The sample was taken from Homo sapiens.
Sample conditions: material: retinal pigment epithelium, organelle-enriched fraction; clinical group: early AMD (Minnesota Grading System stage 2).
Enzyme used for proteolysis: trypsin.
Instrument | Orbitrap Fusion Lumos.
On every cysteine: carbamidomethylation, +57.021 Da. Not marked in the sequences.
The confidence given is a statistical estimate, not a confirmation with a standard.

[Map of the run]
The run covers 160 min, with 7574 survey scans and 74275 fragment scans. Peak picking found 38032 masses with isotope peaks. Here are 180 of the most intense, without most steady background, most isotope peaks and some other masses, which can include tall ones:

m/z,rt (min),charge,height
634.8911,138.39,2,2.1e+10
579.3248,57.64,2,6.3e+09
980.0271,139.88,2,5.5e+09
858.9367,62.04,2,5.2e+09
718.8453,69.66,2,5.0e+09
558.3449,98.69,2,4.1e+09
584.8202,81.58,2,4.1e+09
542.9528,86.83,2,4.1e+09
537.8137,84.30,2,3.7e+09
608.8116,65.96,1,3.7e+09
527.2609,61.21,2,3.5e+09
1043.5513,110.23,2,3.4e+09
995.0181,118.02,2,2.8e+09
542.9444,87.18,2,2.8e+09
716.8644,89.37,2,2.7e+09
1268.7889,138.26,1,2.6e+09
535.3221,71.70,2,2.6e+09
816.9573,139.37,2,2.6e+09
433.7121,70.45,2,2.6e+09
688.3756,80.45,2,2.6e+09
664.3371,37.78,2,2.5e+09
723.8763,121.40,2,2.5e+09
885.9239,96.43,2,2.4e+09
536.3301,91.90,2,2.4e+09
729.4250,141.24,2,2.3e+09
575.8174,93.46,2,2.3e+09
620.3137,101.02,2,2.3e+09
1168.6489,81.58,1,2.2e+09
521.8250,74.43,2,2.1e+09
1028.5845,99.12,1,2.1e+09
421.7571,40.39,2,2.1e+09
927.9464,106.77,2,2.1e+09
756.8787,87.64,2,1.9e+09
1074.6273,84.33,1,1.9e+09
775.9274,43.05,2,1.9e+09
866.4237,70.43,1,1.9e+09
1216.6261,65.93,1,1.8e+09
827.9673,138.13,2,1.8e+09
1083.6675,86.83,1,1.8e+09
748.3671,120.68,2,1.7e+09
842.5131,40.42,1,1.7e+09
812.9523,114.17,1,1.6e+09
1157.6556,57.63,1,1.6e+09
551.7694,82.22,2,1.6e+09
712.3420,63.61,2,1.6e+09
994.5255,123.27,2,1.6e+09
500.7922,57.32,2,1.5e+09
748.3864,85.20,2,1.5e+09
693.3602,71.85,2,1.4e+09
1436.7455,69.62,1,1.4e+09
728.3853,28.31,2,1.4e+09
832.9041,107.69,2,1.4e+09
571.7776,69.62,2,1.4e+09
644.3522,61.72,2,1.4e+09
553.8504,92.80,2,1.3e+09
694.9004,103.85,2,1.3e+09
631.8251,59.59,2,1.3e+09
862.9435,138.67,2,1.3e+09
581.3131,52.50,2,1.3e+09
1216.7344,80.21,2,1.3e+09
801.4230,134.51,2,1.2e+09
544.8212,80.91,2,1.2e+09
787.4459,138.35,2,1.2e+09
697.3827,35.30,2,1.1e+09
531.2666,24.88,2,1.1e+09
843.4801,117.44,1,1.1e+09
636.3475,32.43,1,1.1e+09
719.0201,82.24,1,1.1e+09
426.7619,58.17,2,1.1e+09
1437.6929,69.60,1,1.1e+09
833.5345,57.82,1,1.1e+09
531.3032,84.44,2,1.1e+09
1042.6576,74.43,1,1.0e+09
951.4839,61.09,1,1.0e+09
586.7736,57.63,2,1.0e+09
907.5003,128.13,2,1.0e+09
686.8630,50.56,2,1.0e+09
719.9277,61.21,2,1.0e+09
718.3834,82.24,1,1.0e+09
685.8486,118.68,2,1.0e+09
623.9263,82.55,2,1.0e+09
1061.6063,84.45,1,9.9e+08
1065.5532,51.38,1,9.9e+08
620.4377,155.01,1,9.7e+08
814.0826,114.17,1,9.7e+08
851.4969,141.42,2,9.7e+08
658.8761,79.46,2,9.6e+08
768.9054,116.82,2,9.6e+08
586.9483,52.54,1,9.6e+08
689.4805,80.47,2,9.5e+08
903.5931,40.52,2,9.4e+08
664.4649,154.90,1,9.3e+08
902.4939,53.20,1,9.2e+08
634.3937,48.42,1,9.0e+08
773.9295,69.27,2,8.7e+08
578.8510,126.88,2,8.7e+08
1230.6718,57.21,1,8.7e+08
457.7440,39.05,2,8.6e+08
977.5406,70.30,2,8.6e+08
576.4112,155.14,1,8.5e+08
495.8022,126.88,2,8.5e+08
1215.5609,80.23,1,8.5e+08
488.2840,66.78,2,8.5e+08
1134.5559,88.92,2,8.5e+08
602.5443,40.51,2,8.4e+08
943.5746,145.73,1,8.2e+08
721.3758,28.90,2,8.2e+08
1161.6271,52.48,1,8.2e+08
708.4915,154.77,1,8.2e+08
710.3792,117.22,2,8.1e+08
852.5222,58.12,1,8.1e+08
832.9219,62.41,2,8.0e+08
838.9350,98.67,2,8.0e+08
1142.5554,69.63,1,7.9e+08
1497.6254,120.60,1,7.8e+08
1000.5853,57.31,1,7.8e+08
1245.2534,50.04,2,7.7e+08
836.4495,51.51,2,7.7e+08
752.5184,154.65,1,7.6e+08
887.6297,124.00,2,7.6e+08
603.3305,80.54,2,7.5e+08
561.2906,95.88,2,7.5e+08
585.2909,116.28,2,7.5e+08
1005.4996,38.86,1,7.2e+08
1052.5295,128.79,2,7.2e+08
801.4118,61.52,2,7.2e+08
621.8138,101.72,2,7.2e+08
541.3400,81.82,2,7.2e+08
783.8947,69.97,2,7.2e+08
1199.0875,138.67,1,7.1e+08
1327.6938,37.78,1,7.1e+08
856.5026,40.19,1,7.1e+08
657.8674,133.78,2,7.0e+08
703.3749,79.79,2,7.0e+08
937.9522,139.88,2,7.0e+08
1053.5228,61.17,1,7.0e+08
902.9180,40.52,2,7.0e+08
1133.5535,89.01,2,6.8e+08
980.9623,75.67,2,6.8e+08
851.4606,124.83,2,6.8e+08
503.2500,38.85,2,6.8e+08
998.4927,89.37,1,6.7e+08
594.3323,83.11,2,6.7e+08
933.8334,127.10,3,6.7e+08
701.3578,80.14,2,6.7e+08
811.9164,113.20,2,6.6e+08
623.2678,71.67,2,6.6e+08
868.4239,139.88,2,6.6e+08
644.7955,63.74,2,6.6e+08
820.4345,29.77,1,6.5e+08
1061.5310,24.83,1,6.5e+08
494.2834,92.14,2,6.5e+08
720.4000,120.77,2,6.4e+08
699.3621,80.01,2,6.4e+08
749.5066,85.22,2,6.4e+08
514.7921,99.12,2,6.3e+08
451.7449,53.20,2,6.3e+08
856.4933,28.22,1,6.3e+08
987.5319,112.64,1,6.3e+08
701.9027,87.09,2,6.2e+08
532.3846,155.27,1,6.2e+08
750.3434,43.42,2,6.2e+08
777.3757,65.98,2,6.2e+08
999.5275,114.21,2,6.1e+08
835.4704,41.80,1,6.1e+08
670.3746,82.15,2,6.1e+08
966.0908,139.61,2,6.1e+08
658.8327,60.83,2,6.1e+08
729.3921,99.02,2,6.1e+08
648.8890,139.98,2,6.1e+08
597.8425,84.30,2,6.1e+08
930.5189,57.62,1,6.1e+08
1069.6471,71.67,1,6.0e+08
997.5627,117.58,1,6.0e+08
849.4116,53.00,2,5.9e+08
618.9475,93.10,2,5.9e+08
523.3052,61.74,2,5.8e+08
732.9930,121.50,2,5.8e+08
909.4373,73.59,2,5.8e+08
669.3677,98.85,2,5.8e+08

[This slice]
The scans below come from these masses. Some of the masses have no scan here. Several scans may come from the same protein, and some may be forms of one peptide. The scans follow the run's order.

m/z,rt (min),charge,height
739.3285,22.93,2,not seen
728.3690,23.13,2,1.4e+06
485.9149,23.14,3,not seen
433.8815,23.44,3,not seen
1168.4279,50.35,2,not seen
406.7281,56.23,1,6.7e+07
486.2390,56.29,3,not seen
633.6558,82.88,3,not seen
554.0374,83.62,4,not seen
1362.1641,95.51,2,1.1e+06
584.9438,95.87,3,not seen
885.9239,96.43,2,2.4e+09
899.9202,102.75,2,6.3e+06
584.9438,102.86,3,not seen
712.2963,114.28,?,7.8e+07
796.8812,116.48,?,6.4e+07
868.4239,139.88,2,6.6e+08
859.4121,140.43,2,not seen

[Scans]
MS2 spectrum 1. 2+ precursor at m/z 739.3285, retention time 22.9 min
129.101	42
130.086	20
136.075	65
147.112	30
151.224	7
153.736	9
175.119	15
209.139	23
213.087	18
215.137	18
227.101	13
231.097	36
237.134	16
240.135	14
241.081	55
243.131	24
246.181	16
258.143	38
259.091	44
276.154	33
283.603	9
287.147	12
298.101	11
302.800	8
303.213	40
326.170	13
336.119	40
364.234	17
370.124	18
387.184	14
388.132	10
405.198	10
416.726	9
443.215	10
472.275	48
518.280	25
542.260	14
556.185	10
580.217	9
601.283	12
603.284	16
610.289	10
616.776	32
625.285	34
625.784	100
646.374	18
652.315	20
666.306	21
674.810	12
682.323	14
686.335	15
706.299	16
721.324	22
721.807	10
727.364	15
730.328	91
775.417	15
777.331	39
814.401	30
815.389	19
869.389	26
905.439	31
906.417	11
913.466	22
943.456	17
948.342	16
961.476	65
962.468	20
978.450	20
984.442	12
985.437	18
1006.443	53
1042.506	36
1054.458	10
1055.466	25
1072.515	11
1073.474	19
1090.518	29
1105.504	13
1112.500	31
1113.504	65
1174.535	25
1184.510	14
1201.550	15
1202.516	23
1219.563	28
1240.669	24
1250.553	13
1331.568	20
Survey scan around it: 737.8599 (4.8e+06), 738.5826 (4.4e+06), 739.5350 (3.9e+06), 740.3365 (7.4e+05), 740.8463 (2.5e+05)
Assignments:
y1 +K: 147.11
y2 +E: 276.15
y3 +E: 405.20
y4 +L: 518.28
y5 +K: 646.37
y6 +E: 775.42
y8 +GE: 961.48
y9 +E: 1090.52
y10 +E: 1219.56
y10++: 610.29
y11++ +E: 674.81
b2 +EE: 259.09
b3 +E: 388.13
b9: 1073.47
b10 +E: 1202.52
b11 +E: 1331.57
y1-H2O: 129.10
y1-NH3: 130.09
y2-H2O: 258.14
y3-H2O: 387.18
y8-H2O: 943.46
y9-H2O: 1072.52
y10-H2O: 1201.55
y10-H2O++: 601.28
y11-NH3++: 666.31
b2-H2O: 241.08
b3-H2O: 370.12
b5-H2O: 556.19
b9-H2O: 1055.47
b10-H2O: 1184.51
a2: 231.10
precursor-H2O++: 730.33
Top candidate: EEEEGEEKLEEK
Confidence: high
Could also be: -
Source protein: Calnexin (CANX, P27824)

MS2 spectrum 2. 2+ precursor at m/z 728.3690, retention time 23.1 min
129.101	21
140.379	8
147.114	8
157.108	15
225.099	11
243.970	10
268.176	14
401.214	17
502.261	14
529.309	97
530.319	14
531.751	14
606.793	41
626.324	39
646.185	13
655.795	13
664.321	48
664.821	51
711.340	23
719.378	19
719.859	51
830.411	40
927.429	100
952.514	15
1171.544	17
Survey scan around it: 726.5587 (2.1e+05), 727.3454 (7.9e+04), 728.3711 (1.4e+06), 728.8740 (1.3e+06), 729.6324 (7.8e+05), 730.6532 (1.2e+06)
Assignments:
y1 +K: 147.11
y4 +ERP: 529.31
y6 +WD: 830.41
y9 +PED: 1171.54
b5: 626.32
b7 +WD: 927.43
b9++ +ER: 606.79
y1-H2O: 129.10
b2-NH3: 268.18
precursor-H2O++: 719.38
precursor-NH3++: 719.86
Top candidate: RKPEDWDERPK
Confidence: high
Could also be: -
Source protein: Calnexin (CANX, P27824)

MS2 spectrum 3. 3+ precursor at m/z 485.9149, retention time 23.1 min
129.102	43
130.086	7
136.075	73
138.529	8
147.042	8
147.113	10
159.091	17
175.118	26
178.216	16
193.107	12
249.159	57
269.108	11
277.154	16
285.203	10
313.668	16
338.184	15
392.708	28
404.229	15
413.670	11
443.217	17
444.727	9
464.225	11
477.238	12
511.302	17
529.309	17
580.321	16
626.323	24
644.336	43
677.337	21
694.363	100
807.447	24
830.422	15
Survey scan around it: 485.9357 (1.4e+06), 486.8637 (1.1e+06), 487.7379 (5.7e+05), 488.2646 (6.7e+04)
Same neutral mass as scan 2, at another charge and at about the same time. Shared peaks include scan 2's b5, y1, y4 and y6.
Assignments:
y1 +K: 147.11
y4 +ERP: 529.31
y5 +D: 644.34
y6 +W: 830.42
b2 +RK: 285.20
b4 +PE: 511.30
b5 +D: 626.32
b5++: 313.67
b7++ +WD: 464.23
y1-H2O: 129.10
y1-NH3: 130.09
Imm-W: 159.09
Top candidate: RKPEDWDERPK
Confidence: high
Could also be: -
Source protein: Calnexin (CANX, P27824)

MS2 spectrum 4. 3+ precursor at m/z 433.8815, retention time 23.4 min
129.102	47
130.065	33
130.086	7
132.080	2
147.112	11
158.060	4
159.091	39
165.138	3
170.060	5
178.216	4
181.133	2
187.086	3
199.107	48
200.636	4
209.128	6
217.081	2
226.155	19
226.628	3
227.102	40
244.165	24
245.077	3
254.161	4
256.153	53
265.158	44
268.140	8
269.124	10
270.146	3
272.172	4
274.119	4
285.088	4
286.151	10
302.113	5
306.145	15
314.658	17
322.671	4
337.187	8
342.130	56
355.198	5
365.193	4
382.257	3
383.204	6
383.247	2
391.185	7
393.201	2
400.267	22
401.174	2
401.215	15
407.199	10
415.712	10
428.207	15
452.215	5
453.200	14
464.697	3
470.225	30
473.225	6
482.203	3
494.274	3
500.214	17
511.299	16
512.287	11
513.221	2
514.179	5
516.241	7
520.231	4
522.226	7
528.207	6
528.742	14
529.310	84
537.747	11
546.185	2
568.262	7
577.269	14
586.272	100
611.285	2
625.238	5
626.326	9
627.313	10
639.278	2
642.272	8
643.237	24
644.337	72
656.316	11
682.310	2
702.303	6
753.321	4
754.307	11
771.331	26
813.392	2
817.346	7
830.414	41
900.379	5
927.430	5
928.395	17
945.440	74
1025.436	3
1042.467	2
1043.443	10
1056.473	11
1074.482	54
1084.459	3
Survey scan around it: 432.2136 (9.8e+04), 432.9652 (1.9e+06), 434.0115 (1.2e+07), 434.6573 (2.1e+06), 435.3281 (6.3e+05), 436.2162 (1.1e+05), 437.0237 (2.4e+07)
Compared with scan 3, the neutral mass is about 156.10 Da lighter. Recurring here: scan 3's y1, y4, y5 and y6. Moved by the same mass: scan 3's b4 to 355.20 (b3 here), b5 to 470.23 (b4 here).
Assignments:
y1 +K: 147.11
y2 +P: 244.17
y3 +R: 400.27
y3++: 200.64
y4 +E: 529.31
y4++: 265.16
y5 +D: 644.34
y5++: 322.67
y6 +W: 830.41
y6++: 415.71
y7 +D: 945.44
y7++: 473.23
y8 +E: 1074.48
y8++: 537.75
y9++ +P: 586.27
y9+++: 391.19
b2 +KP: 226.16
b3 +E: 355.20
b4 +D: 470.23
b6 +WD: 771.33
b7 +E: 900.38
b8 +R: 1056.47
b8++: 528.74
b9++ +P: 577.27
y1-H2O: 129.10
y1-NH3: 130.09
y3-H2O: 382.26
y4-H2O: 511.30
y4-NH3: 512.29
y4-H2O++: 256.15
y5-H2O: 626.33
y5-NH3: 627.31
y6-NH3: 813.39
y6-NH3++: 407.20
y7-H2O: 927.43
b2-NH3: 209.13
b3-H2O: 337.19
b4-H2O: 452.22
b4-NH3: 453.20
b4-NH3++: 227.10
b5-NH3: 639.28
b6-H2O: 753.32
b6-NH3: 754.31
b8-NH3++: 520.23
b9-H2O++: 568.26
precursor-NH3+++: 428.21
internal-ED-CO: 217.08
internal-ED: 245.08
internal-RP: 254.16
internal-ER-H2O: 268.14
internal-DW-CO: 274.12
internal-ER: 286.15
internal-DW: 302.11
internal-PED: 342.13
internal-ERP-H2O: 365.19
internal-ERP: 383.20
internal-PEDW: 528.21
internal-EDWD: 546.19
internal-PEDWD: 643.24
Imm-W: 159.09
Top candidate: KPEDWDERPK
Confidence: high
Could also be: -
Source protein: Calnexin (CANX, P27824)

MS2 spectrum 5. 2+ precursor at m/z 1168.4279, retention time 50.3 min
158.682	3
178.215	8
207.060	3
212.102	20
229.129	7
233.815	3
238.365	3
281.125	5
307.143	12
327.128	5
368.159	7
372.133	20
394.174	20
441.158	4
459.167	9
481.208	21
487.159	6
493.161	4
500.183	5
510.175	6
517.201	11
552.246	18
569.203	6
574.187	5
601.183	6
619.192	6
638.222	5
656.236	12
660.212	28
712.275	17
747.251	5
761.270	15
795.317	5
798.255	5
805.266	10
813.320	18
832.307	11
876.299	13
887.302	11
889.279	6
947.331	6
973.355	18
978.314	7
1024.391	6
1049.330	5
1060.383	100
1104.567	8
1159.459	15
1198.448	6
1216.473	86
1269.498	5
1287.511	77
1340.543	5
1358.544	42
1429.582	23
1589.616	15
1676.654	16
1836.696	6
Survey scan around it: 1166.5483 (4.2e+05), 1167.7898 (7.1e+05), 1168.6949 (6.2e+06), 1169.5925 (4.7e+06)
Assignments:
y2 +CK: 307.14
y3 +S: 394.17
y4 +S: 481.21
y5 +A: 552.25
y6 +C: 712.28
y7 +T: 813.32
y8 +C: 973.36
y9 +S: 1060.38
y10 +V: 1159.46
y11 +G: 1216.47
y12 +A: 1287.51
y13 +A: 1358.54
y14 +A: 1429.58
y15 +C: 1589.62
y15++: 795.32
y16 +S: 1676.65
y17 +C: 1836.70
y19++ +PN: 1024.39
b4: 500.18
b5 +C: 660.21
b6 +S: 747.25
b8 +CA: 978.31
y11-H2O: 1198.45
y12-H2O: 1269.50
y13-H2O: 1340.54
b7-H2O: 889.28
internal-PN: 212.10
internal-DPN: 327.13
internal-PNC: 372.13
internal-PNCS: 459.17
internal-DPNC: 487.16
internal-PNCSC: 619.19
Top candidate: (+42.01)-MDPNCSCAAAGVSCTCASSCK
Confidence: high
Could also be: -
Source protein: Metallothionein-1G (MT1G, P13640)

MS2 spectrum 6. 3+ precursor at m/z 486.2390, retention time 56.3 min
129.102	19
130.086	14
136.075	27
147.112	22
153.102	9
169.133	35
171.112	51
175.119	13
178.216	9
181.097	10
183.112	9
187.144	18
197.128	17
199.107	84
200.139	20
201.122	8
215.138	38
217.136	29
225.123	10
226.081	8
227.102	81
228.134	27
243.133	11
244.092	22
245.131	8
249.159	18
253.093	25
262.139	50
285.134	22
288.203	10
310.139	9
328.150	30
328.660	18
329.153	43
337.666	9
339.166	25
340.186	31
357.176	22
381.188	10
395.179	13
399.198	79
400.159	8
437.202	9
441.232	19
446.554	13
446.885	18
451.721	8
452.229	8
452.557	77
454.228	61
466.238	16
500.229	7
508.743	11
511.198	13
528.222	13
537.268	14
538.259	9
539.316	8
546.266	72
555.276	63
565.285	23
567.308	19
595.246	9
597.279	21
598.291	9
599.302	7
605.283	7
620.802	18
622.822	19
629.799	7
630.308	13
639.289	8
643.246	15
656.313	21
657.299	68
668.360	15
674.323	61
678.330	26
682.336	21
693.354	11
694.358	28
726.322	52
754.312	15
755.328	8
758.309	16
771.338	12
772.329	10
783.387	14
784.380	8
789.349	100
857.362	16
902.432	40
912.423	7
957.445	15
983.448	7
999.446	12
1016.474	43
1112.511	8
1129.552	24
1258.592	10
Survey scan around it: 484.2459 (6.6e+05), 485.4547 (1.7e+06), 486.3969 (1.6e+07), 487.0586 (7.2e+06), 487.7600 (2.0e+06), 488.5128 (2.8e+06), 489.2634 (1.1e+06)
Assignments:
y1 +K: 147.11
y2 +D: 262.14
y3 +H: 399.20
y4 +F: 546.27
y5 +Q: 674.32
y5++: 337.67
y6 +D: 789.35
y6++: 395.18
y7 +L: 902.43
y7++: 451.72
y8 +N: 1016.47
y8++: 508.74
y9 +L: 1129.55
y9++: 565.29
y10 +E: 1258.59
y10++: 629.80
y11++ +P: 678.33
y11+++: 452.56
b2 +TP: 199.11
b3 +E: 328.15
b4 +L: 441.23
b5 +N: 555.28
b6 +L: 668.36
b7 +D: 783.39
b10++ +QFH: 598.29
y1-H2O: 129.10
y1-NH3: 130.09
y3-H2O: 381.19
y5-H2O: 656.31
y5-NH3: 657.30
y5-H2O++: 328.66
y5-NH3++: 329.15
y6-H2O: 771.34
y6-NH3: 772.33
y8-NH3: 999.45
y8-NH3++: 500.23
y10-H2O++: 620.80
b2-H2O: 181.10
b3-H2O: 310.14
b5-H2O: 537.27
a2: 171.11
internal-LN-CO: 200.14
internal-EL-CO: 215.14
internal-EL-H2O: 225.12
internal-PE: 227.10
internal-LN: 228.13
internal-EL: 243.13
internal-DQ: 244.09
internal-HD: 253.09
internal-FH: 285.13
internal-ELN-H2O: 339.17
internal-PEL: 340.19
internal-ELN: 357.18
internal-FHD: 400.16
internal-PELN: 454.23
internal-DQFH: 528.22
internal-PELNLD: 682.34
Top candidate: TPELNLDQFHDK
Confidence: high
Could also be: -
Source protein: Calnexin (CANX, P27824)
Apparently also in the isolation window: LMEMGFSR, 2+, precursor 485.73. Ions: y1 175.12, b2 245.13, y4 466.24, y5 597.28, y6 726.32, y7 857.36

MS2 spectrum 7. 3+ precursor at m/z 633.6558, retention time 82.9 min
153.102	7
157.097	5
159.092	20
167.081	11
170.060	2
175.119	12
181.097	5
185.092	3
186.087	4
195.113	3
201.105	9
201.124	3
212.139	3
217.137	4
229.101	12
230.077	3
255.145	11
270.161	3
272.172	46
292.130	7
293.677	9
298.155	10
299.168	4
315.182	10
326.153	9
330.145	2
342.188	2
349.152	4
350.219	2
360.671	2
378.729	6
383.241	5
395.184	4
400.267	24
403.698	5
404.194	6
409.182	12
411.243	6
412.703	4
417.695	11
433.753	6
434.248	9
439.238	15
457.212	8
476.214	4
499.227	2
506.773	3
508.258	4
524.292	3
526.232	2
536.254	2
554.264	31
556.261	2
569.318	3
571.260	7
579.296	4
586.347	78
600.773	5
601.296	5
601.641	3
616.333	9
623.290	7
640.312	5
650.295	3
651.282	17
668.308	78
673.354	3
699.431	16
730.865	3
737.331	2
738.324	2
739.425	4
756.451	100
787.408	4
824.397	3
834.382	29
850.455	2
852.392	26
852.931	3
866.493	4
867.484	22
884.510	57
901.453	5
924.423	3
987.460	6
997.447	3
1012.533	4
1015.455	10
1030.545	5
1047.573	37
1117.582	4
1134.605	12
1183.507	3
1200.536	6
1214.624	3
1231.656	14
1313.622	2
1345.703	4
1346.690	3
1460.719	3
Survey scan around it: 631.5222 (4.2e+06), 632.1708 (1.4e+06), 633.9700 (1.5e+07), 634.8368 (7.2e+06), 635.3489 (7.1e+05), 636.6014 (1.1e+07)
Assignments:
y1 +R: 175.12
y2 +P: 272.17
y3 +K: 400.27
y4 +W: 586.35
y4++: 293.68
y5 +I: 699.43
y5++: 350.22
y6 +G: 756.45
y6++: 378.73
y7 +Q: 884.51
y8 +Y: 1047.57
y8++: 524.29
y9 +S: 1134.61
y10 +P: 1231.66
y10++: 616.33
y11 +N: 1345.70
y11++: 673.35
y12 +D: 1460.72
y12++: 730.87
y13++ +I: 787.41
y14++ +M: 852.93
y15++ +P: 901.45
b2 +PP: 195.11
b3 +M: 326.15
b4 +I: 439.24
b5 +D: 554.26
b6 +N: 668.31
b8 +PS: 852.39
b9 +Y: 1015.46
b11 +QG: 1200.54
b12 +I: 1313.62
y2-NH3: 255.15
y3-NH3: 383.24
y4-NH3: 569.32
y6-NH3: 739.43
y7-NH3: 867.48
y7-NH3++: 434.25
y8-NH3: 1030.55
y9-NH3: 1117.58
y10-NH3: 1214.62
b5-H2O: 536.25
b6-H2O: 650.30
b6-NH3: 651.28
b8-H2O: 834.38
b9-H2O: 997.45
b11-NH3: 1183.51
a3: 298.16
a4: 411.24
a6: 640.31
a8: 824.40
a9: 987.46
internal-PS-CO: 157.10
internal-PS-H2O: 167.08
internal-PS: 185.09
internal-QG: 186.09
internal-PM-CO: 201.11
internal-PM: 229.10
internal-DN: 230.08
internal-YQ: 292.13
internal-WK: 315.18
internal-PMI: 342.19
internal-YQG: 349.15
internal-PMID: 457.21
internal-PSYQ: 476.21
Imm-W: 159.09
Top candidate: PPMIDNPSYQGIWKPR
Confidence: high
Could also be: -
Source protein: Calnexin (CANX, P27824)

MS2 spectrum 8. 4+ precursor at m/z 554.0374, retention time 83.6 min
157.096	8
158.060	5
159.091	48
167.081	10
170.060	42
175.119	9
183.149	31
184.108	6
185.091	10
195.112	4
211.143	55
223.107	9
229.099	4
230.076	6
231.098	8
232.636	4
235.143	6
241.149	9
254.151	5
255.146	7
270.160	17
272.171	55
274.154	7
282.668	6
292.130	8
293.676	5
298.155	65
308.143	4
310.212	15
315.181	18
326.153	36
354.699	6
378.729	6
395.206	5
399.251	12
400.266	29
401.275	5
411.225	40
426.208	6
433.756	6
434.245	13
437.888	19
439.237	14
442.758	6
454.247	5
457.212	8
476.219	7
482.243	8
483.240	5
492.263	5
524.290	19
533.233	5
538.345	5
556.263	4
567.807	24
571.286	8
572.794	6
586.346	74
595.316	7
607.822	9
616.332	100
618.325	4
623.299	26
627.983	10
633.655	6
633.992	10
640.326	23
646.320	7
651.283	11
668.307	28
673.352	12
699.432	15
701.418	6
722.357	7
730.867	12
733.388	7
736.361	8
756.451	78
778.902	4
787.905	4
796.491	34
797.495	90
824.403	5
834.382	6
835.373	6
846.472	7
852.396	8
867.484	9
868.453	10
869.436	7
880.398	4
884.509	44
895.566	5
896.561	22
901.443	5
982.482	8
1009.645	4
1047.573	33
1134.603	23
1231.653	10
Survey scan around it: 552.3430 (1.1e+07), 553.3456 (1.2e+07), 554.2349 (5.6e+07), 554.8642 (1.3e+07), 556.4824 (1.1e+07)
Relative to scan 7, this peptide measures about 314.17 Da heavier. Recurring here: scan 7's y7, y8, y8++, y9, y10, y10++, y11++ and y12++. Moved by the same mass: scan 7's b3 to 640.33 (b5 here), b6 to 982.48 (b8 here).
Assignments:
y1 +R: 175.12
y2 +P: 272.17
y3 +K: 400.27
y4 +W: 586.35
y4++: 293.68
y5 +I: 699.43
y6 +G: 756.45
y6++: 378.73
y7 +Q: 884.51
y7++: 442.76
y8 +Y: 1047.57
y8++: 524.29
y9 +S: 1134.60
y9++: 567.81
y10 +P: 1231.65
y10++: 616.33
y10+++: 411.23
y11++ +N: 673.35
y12++ +D: 730.87
y16+++: 633.66
b2 +WK: 315.18
b4++ +PP: 255.15
b5 +M: 640.33
b8 +IDN: 982.48
y7-NH3: 867.48
y7-NH3++: 434.25
y10-NH3++: 607.82
y12-NH3++: 722.36
y13-NH3++: 778.90
b2-NH3: 298.16
b3-NH3: 395.21
b4-NH3: 492.26
b5-NH3: 623.30
b7-NH3++: 426.21
internal-PS-CO: 157.10
internal-PS-H2O: 167.08
internal-PS: 185.09
internal-PP: 195.11
internal-PM: 229.10
internal-DN: 230.08
internal-YQ: 292.13
internal-PPM: 326.15
internal-PPMI: 439.24
internal-KPPM: 454.25
internal-PMID: 457.21
internal-PSYQG: 533.23
internal-PSYQGI: 646.32
internal-PPMIDN: 668.31
Imm-W: 159.09
y16+++ isotope: 633.99
Top candidate: WKPPMIDNPSYQGIWKPR
Confidence: high
Could also be: -
Source protein: Calnexin (CANX, P27824)

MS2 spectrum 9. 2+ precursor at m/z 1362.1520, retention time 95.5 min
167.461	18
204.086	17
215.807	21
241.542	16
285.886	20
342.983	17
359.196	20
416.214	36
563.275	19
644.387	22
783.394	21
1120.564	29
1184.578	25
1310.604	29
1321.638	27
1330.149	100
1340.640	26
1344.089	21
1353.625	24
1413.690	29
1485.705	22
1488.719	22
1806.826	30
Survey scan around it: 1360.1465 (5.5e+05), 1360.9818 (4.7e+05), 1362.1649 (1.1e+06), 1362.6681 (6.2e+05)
Assignments:
y3 +PDK: 359.20
y4 +G: 416.21
y5 +F: 563.28
y10: 1184.58
y12 +KT: 1413.69
b7: 783.39
b11: 1310.60
y10-CH4SO: 1120.56
precursor-NH3++: 1353.63
Top candidate: TPELNLDQFHDKTPYTIM(+15.99)FGPDK
Confidence: fairly high
Could also be: -
Source protein: Calnexin (CANX, P27824)

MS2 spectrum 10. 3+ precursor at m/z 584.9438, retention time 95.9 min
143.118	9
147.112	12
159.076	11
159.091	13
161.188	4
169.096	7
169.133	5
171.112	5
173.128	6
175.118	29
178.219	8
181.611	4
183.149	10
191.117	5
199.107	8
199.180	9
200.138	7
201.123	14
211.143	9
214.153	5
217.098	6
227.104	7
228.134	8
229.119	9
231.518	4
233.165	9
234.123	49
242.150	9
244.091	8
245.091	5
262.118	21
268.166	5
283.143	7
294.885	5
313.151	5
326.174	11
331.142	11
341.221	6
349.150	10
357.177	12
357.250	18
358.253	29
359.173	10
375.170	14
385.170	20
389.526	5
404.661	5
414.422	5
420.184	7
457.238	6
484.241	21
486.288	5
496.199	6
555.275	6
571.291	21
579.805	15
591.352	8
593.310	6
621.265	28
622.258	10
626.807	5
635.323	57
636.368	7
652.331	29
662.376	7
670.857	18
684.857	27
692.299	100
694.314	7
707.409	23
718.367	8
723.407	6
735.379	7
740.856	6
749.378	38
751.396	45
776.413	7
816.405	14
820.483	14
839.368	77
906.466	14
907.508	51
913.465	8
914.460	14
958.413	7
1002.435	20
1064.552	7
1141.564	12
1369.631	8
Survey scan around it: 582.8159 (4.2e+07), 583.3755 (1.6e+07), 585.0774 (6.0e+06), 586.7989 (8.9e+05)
Assignments:
y1 +R: 175.12
y5: 621.27
y6 +A: 692.30
y7 +F: 839.37
y7++: 420.18
y8 +Y: 1002.44
b2 +AP: 169.10
b3 +V: 268.17
b7: 652.33
b8 +V: 751.40
b9 +Y: 914.46
a8: 723.41
internal-PTGE: 385.17
internal-PTGEV: 484.24
Top candidate: APVPTGEVYFAD(-18.01)SFDR
Confidence: low
Could also be: APVPTGEVYFADSFD(-18.01)R - low; APVPTGEVYFADS(-18.01)FDR - very low
Localization is not certain.
Source protein: Calnexin (CANX, P27824)

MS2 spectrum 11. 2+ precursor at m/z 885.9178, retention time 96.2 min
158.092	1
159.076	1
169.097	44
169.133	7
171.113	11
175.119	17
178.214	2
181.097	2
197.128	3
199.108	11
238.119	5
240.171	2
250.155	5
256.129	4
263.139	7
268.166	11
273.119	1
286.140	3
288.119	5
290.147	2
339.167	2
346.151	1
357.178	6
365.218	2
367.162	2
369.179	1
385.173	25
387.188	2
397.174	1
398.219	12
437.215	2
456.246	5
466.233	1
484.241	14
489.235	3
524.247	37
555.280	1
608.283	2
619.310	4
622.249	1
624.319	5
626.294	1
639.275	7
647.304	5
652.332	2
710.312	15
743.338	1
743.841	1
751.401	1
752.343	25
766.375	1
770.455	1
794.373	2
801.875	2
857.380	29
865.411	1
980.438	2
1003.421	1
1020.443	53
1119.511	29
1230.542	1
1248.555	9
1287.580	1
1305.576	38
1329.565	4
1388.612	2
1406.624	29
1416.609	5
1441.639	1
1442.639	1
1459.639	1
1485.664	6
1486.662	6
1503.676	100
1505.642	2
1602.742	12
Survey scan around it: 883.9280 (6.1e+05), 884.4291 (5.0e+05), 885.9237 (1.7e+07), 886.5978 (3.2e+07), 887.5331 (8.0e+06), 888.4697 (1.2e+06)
Assignments:
y1 +R: 175.12
y2 +D: 290.15
y3 +F: 437.22
y4 +S: 524.25
y5 +D: 639.28
y6 +A: 710.31
y7 +F: 857.38
y8 +Y: 1020.44
y9 +V: 1119.51
y10 +E: 1248.56
y11 +G: 1305.58
y12 +T: 1406.62
y13 +P: 1503.68
y13++: 752.34
y14 +V: 1602.74
y14++: 801.88
b2 +AP: 169.10
b3 +V: 268.17
b4 +P: 365.22
b7 +TGE: 652.33
b8 +V: 751.40
y1-NH3: 158.09
y2-NH3: 273.12
y5-NH3: 622.25
y8-NH3: 1003.42
y10-H2O: 1230.54
y12-H2O: 1388.61
y13-H2O: 1485.66
y13-NH3: 1486.66
y13-H2O++: 743.34
b3-H2O: 250.16
a3: 240.17
internal-TG: 159.08
internal-PV-CO: 169.13
internal-PT-CO: 171.11
internal-PT-H2O: 181.10
internal-PV: 197.13
internal-PT: 199.11
internal-PTG-H2O: 238.12
internal-PTG: 256.13
internal-VY: 263.14
internal-GEV: 286.14
internal-TGE: 288.12
internal-PTGE: 385.17
internal-TGEV: 387.19
internal-PTGEV: 484.24
internal-PTGEVY: 647.30
y13-H2O++ isotope: 743.84
Top candidate: APVPTGEVYFADSFDR
Confidence: high
Could also be: -
Source protein: Calnexin (CANX, P27824)

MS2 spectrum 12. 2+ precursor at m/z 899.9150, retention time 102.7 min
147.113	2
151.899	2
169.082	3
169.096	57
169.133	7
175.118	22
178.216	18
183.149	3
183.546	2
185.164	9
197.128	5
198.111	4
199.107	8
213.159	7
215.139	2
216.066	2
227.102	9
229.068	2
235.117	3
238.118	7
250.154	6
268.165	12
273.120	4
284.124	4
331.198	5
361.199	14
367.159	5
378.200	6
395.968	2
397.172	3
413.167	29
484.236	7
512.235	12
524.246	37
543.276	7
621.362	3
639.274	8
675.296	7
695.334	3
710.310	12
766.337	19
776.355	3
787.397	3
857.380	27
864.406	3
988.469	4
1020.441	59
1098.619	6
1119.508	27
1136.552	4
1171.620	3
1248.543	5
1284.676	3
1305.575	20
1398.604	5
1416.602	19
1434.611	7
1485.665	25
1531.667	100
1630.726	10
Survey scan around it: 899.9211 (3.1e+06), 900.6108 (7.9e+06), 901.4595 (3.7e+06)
Compared with scan 11, this peptide measures about 27.99 Da heavier. The peaks in common include that scan's y4, y5, y6, y7, y8, y9, y10 and y11. Shifted by that mass, divided by the ion's charge: scan 11's y12 to 1434.61, y13 to 1531.67, y13++ to 766.34, y14 to 1630.73.
Assignments:
y1 +R: 175.12
y4 +SFD: 524.25
y5 +D: 639.27
y6 +A: 710.31
y7 +F: 857.38
y8 +Y: 1020.44
y9 +V: 1119.51
y10 +E: 1248.54
y11 +G: 1305.58
y12 +T(+27.99): 1434.61
y13 +P: 1531.67
y13++: 766.34
y14 +V: 1630.73
y15++ +P: 864.41
b2 +AP: 169.10
b3 +V: 268.17
y2-NH3: 273.12
y12-H2O: 1416.60
b3-H2O: 250.15
internal-PV-CO: 169.13
internal-PV: 197.13
internal-PT(+27.99)-CO: 199.11
internal-PT(+27.99): 227.10
internal-PT(+27.99)G: 284.12
internal-PT(+27.99)GE: 413.17
internal-PT(+27.99)GEV: 512.24
internal-PT(+27.99)GEVY: 675.30
Top candidate: APVPT(+27.99)GEVYFADSFDR
Confidence: fairly high
Could also be: -
Source protein: Calnexin (CANX, P27824)

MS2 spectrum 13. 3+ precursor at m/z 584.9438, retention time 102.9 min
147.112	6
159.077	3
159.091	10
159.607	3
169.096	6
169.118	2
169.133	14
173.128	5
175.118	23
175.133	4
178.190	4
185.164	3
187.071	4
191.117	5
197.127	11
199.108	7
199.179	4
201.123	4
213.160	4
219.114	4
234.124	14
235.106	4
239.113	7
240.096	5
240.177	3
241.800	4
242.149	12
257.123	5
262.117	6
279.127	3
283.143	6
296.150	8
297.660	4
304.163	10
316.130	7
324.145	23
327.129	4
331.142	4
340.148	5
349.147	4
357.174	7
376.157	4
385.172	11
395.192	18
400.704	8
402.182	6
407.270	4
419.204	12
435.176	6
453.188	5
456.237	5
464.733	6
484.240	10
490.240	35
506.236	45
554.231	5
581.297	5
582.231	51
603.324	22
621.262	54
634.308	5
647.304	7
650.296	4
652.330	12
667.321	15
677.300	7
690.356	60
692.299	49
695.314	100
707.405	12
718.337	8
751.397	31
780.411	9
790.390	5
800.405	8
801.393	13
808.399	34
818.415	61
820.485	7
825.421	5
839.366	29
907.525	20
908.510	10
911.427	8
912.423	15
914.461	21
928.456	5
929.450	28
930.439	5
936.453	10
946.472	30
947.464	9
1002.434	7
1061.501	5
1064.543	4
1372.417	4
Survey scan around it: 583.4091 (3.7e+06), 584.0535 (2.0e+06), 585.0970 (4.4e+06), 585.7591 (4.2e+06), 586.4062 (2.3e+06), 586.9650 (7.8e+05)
Against scan 11, this peptide measures about 18.01 Da lighter. The peaks in common include that scan's b2, b7, b8 and y1. Shifted by that mass: that scan's y3 to 419.20, y4 to 506.24, y5 to 621.26, y6 to 692.30, y7 to 839.37.
Assignments:
y1 +R: 175.12
y3 +FD(-18.01): 419.20
y4 +S: 506.24
y5 +D: 621.26
y6 +A: 692.30
y7 +F: 839.37
y8 +Y: 1002.43
b2 +AP: 169.10
b7: 652.33
b8 +V: 751.40
b9 +Y: 914.46
internal-PTGE: 385.17
internal-PTGEV: 484.24
internal-PVPTGE: 581.30
internal-PTGEVY: 647.30
Top candidate: APVPTGEVYFADSFD(-18.01)R
Confidence: fairly high
Could also be: -
Source protein: Calnexin (CANX, P27824)

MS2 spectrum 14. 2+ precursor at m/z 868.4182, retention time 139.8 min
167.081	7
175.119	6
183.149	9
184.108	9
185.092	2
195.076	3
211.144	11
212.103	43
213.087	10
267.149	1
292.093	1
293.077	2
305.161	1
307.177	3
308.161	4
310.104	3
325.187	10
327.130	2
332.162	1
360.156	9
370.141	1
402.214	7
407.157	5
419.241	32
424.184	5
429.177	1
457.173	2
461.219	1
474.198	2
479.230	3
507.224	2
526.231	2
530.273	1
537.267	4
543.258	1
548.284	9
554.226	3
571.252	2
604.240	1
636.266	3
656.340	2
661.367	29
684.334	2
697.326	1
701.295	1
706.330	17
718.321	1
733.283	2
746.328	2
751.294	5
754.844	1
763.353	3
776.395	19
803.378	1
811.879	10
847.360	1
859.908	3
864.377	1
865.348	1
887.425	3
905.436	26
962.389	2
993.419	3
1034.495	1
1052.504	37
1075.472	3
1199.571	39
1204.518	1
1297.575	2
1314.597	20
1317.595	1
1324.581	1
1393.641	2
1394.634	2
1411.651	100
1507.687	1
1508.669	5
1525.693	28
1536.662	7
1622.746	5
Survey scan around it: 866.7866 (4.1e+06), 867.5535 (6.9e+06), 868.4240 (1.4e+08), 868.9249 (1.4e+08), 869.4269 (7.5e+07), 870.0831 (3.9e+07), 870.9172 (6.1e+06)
Assignments:
y1 +R: 175.12
y3 +PF: 419.24
y4 +E: 548.28
y5 +L: 661.37
y6 +D: 776.40
y7 +E: 905.44
y8 +F: 1052.50
y9 +F: 1199.57
y10 +D: 1314.60
y11 +P: 1411.65
y11++: 706.33
y12 +N: 1525.69
y12++: 763.35
y13 +P: 1622.75
y13++: 811.88
b2 +IP: 211.14
b3 +N: 325.19
b5 +PD: 537.27
b6 +F: 684.33
b9 +FED: 1075.47
b11 +LE: 1317.60
y2-NH3: 305.16
y3-NH3: 402.21
y4-H2O: 530.27
y7-H2O: 887.43
y8-H2O: 1034.50
y10-NH3: 1297.58
y11-H2O: 1393.64
y11-NH3: 1394.63
y11-H2O++: 697.33
y12-H2O: 1507.69
y12-NH3: 1508.67
y12-NH3++: 754.84
b3-H2O: 307.18
b3-NH3: 308.16
a2: 183.15
a6: 656.34
precursor-NH3++: 859.91
internal-PN-CO: 184.11
internal-PD-CO: 185.09
internal-PN: 212.10
internal-PD: 213.09
internal-NPD: 327.13
internal-PDF: 360.16
internal-FFE: 424.18
internal-NPDF: 474.20
internal-PDFF: 507.22
internal-PNPDF: 571.25
internal-PDFFE: 636.27
internal-PNPDFF: 718.32
internal-PDFFED: 751.29
Top candidate: IPNPDFFEDLEPFR
Confidence: high
Could also be: -
Source protein: Calnexin (CANX, P27824)

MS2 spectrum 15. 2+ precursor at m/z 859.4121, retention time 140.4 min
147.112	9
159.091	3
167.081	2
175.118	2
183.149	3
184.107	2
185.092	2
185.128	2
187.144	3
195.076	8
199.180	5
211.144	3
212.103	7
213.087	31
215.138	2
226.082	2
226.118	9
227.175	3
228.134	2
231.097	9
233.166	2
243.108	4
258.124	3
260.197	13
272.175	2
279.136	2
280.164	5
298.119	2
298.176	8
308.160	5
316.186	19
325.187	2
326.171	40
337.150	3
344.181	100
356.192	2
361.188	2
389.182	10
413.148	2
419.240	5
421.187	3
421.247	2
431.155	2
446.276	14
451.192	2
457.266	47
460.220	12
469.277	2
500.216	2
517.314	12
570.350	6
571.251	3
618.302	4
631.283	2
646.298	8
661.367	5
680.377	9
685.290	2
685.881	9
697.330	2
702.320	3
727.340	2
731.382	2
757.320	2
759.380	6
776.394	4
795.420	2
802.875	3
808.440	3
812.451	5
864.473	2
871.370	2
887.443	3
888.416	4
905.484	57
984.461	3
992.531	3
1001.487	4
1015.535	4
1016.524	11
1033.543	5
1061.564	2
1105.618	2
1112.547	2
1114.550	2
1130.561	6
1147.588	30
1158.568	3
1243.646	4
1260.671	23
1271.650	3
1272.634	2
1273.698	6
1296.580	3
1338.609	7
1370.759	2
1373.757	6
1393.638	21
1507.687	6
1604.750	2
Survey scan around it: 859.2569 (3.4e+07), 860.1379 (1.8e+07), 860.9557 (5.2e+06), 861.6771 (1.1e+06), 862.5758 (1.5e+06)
Assignments:
y1 +R: 175.12
y3 +PF: 419.24
y5 +LE: 661.37
y6 +D: 776.39
y10: 1296.58
y11 +P: 1393.64
y11++: 697.33
y12 +N: 1507.69
y13 +P: 1604.75
y13++: 802.88
b2 +IP: 211.14
b3 +N: 325.19
y6-NH3: 759.38
y7-H2O: 887.44
y7-NH3: 888.42
b3-NH3: 308.16
a2: 183.15
Top candidate: IPNPD(-18.01)FFEDLEPFR
Confidence: very low
Could also be: -
Source protein: Calnexin (CANX, P27824), if the peptide is right

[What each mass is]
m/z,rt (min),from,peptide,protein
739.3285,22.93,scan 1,EEEEGEEKLEEK,CANX
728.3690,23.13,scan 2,RKPEDWDERPK,CANX
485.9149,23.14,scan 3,RKPEDWDERPK,CANX
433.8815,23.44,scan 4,KPEDWDERPK,CANX
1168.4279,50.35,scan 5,(+42.01)-MDPNCSCAAAGVSCTCASSCK,MT1G
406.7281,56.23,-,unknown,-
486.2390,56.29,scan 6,TPELNLDQFHDK,CANX
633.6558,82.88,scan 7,PPMIDNPSYQGIWKPR,CANX
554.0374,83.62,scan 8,WKPPMIDNPSYQGIWKPR,CANX
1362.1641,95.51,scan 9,TPELNLDQFHDKTPYTIM(+15.99)FGPDK,CANX
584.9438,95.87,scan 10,APVPTGEVYFAD(-18.01)SFDR (site uncertain),CANX
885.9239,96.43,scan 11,APVPTGEVYFADSFDR,CANX
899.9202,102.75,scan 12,APVPT(+27.99)GEVYFADSFDR,CANX
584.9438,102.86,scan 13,APVPTGEVYFADSFD(-18.01)R,CANX
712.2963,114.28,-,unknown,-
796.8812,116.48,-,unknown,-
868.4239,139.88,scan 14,IPNPDFFEDLEPFR,CANX
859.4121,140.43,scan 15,IPNPD(-18.01)FFEDLEPFR (only a guess),"CANX, if the peptide is right"

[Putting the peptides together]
- Scans 1, 2, 3, 4, 6, 7, 8, 9, 10, 11, 12, 13 and 14: 9 peptides of Calnexin (CANX, P27824). These scans cover residues 62-77, 171-193, 282-292, 383-400, 402-415 and 540-551 of its 592 residues. Scan 15 may belong here too.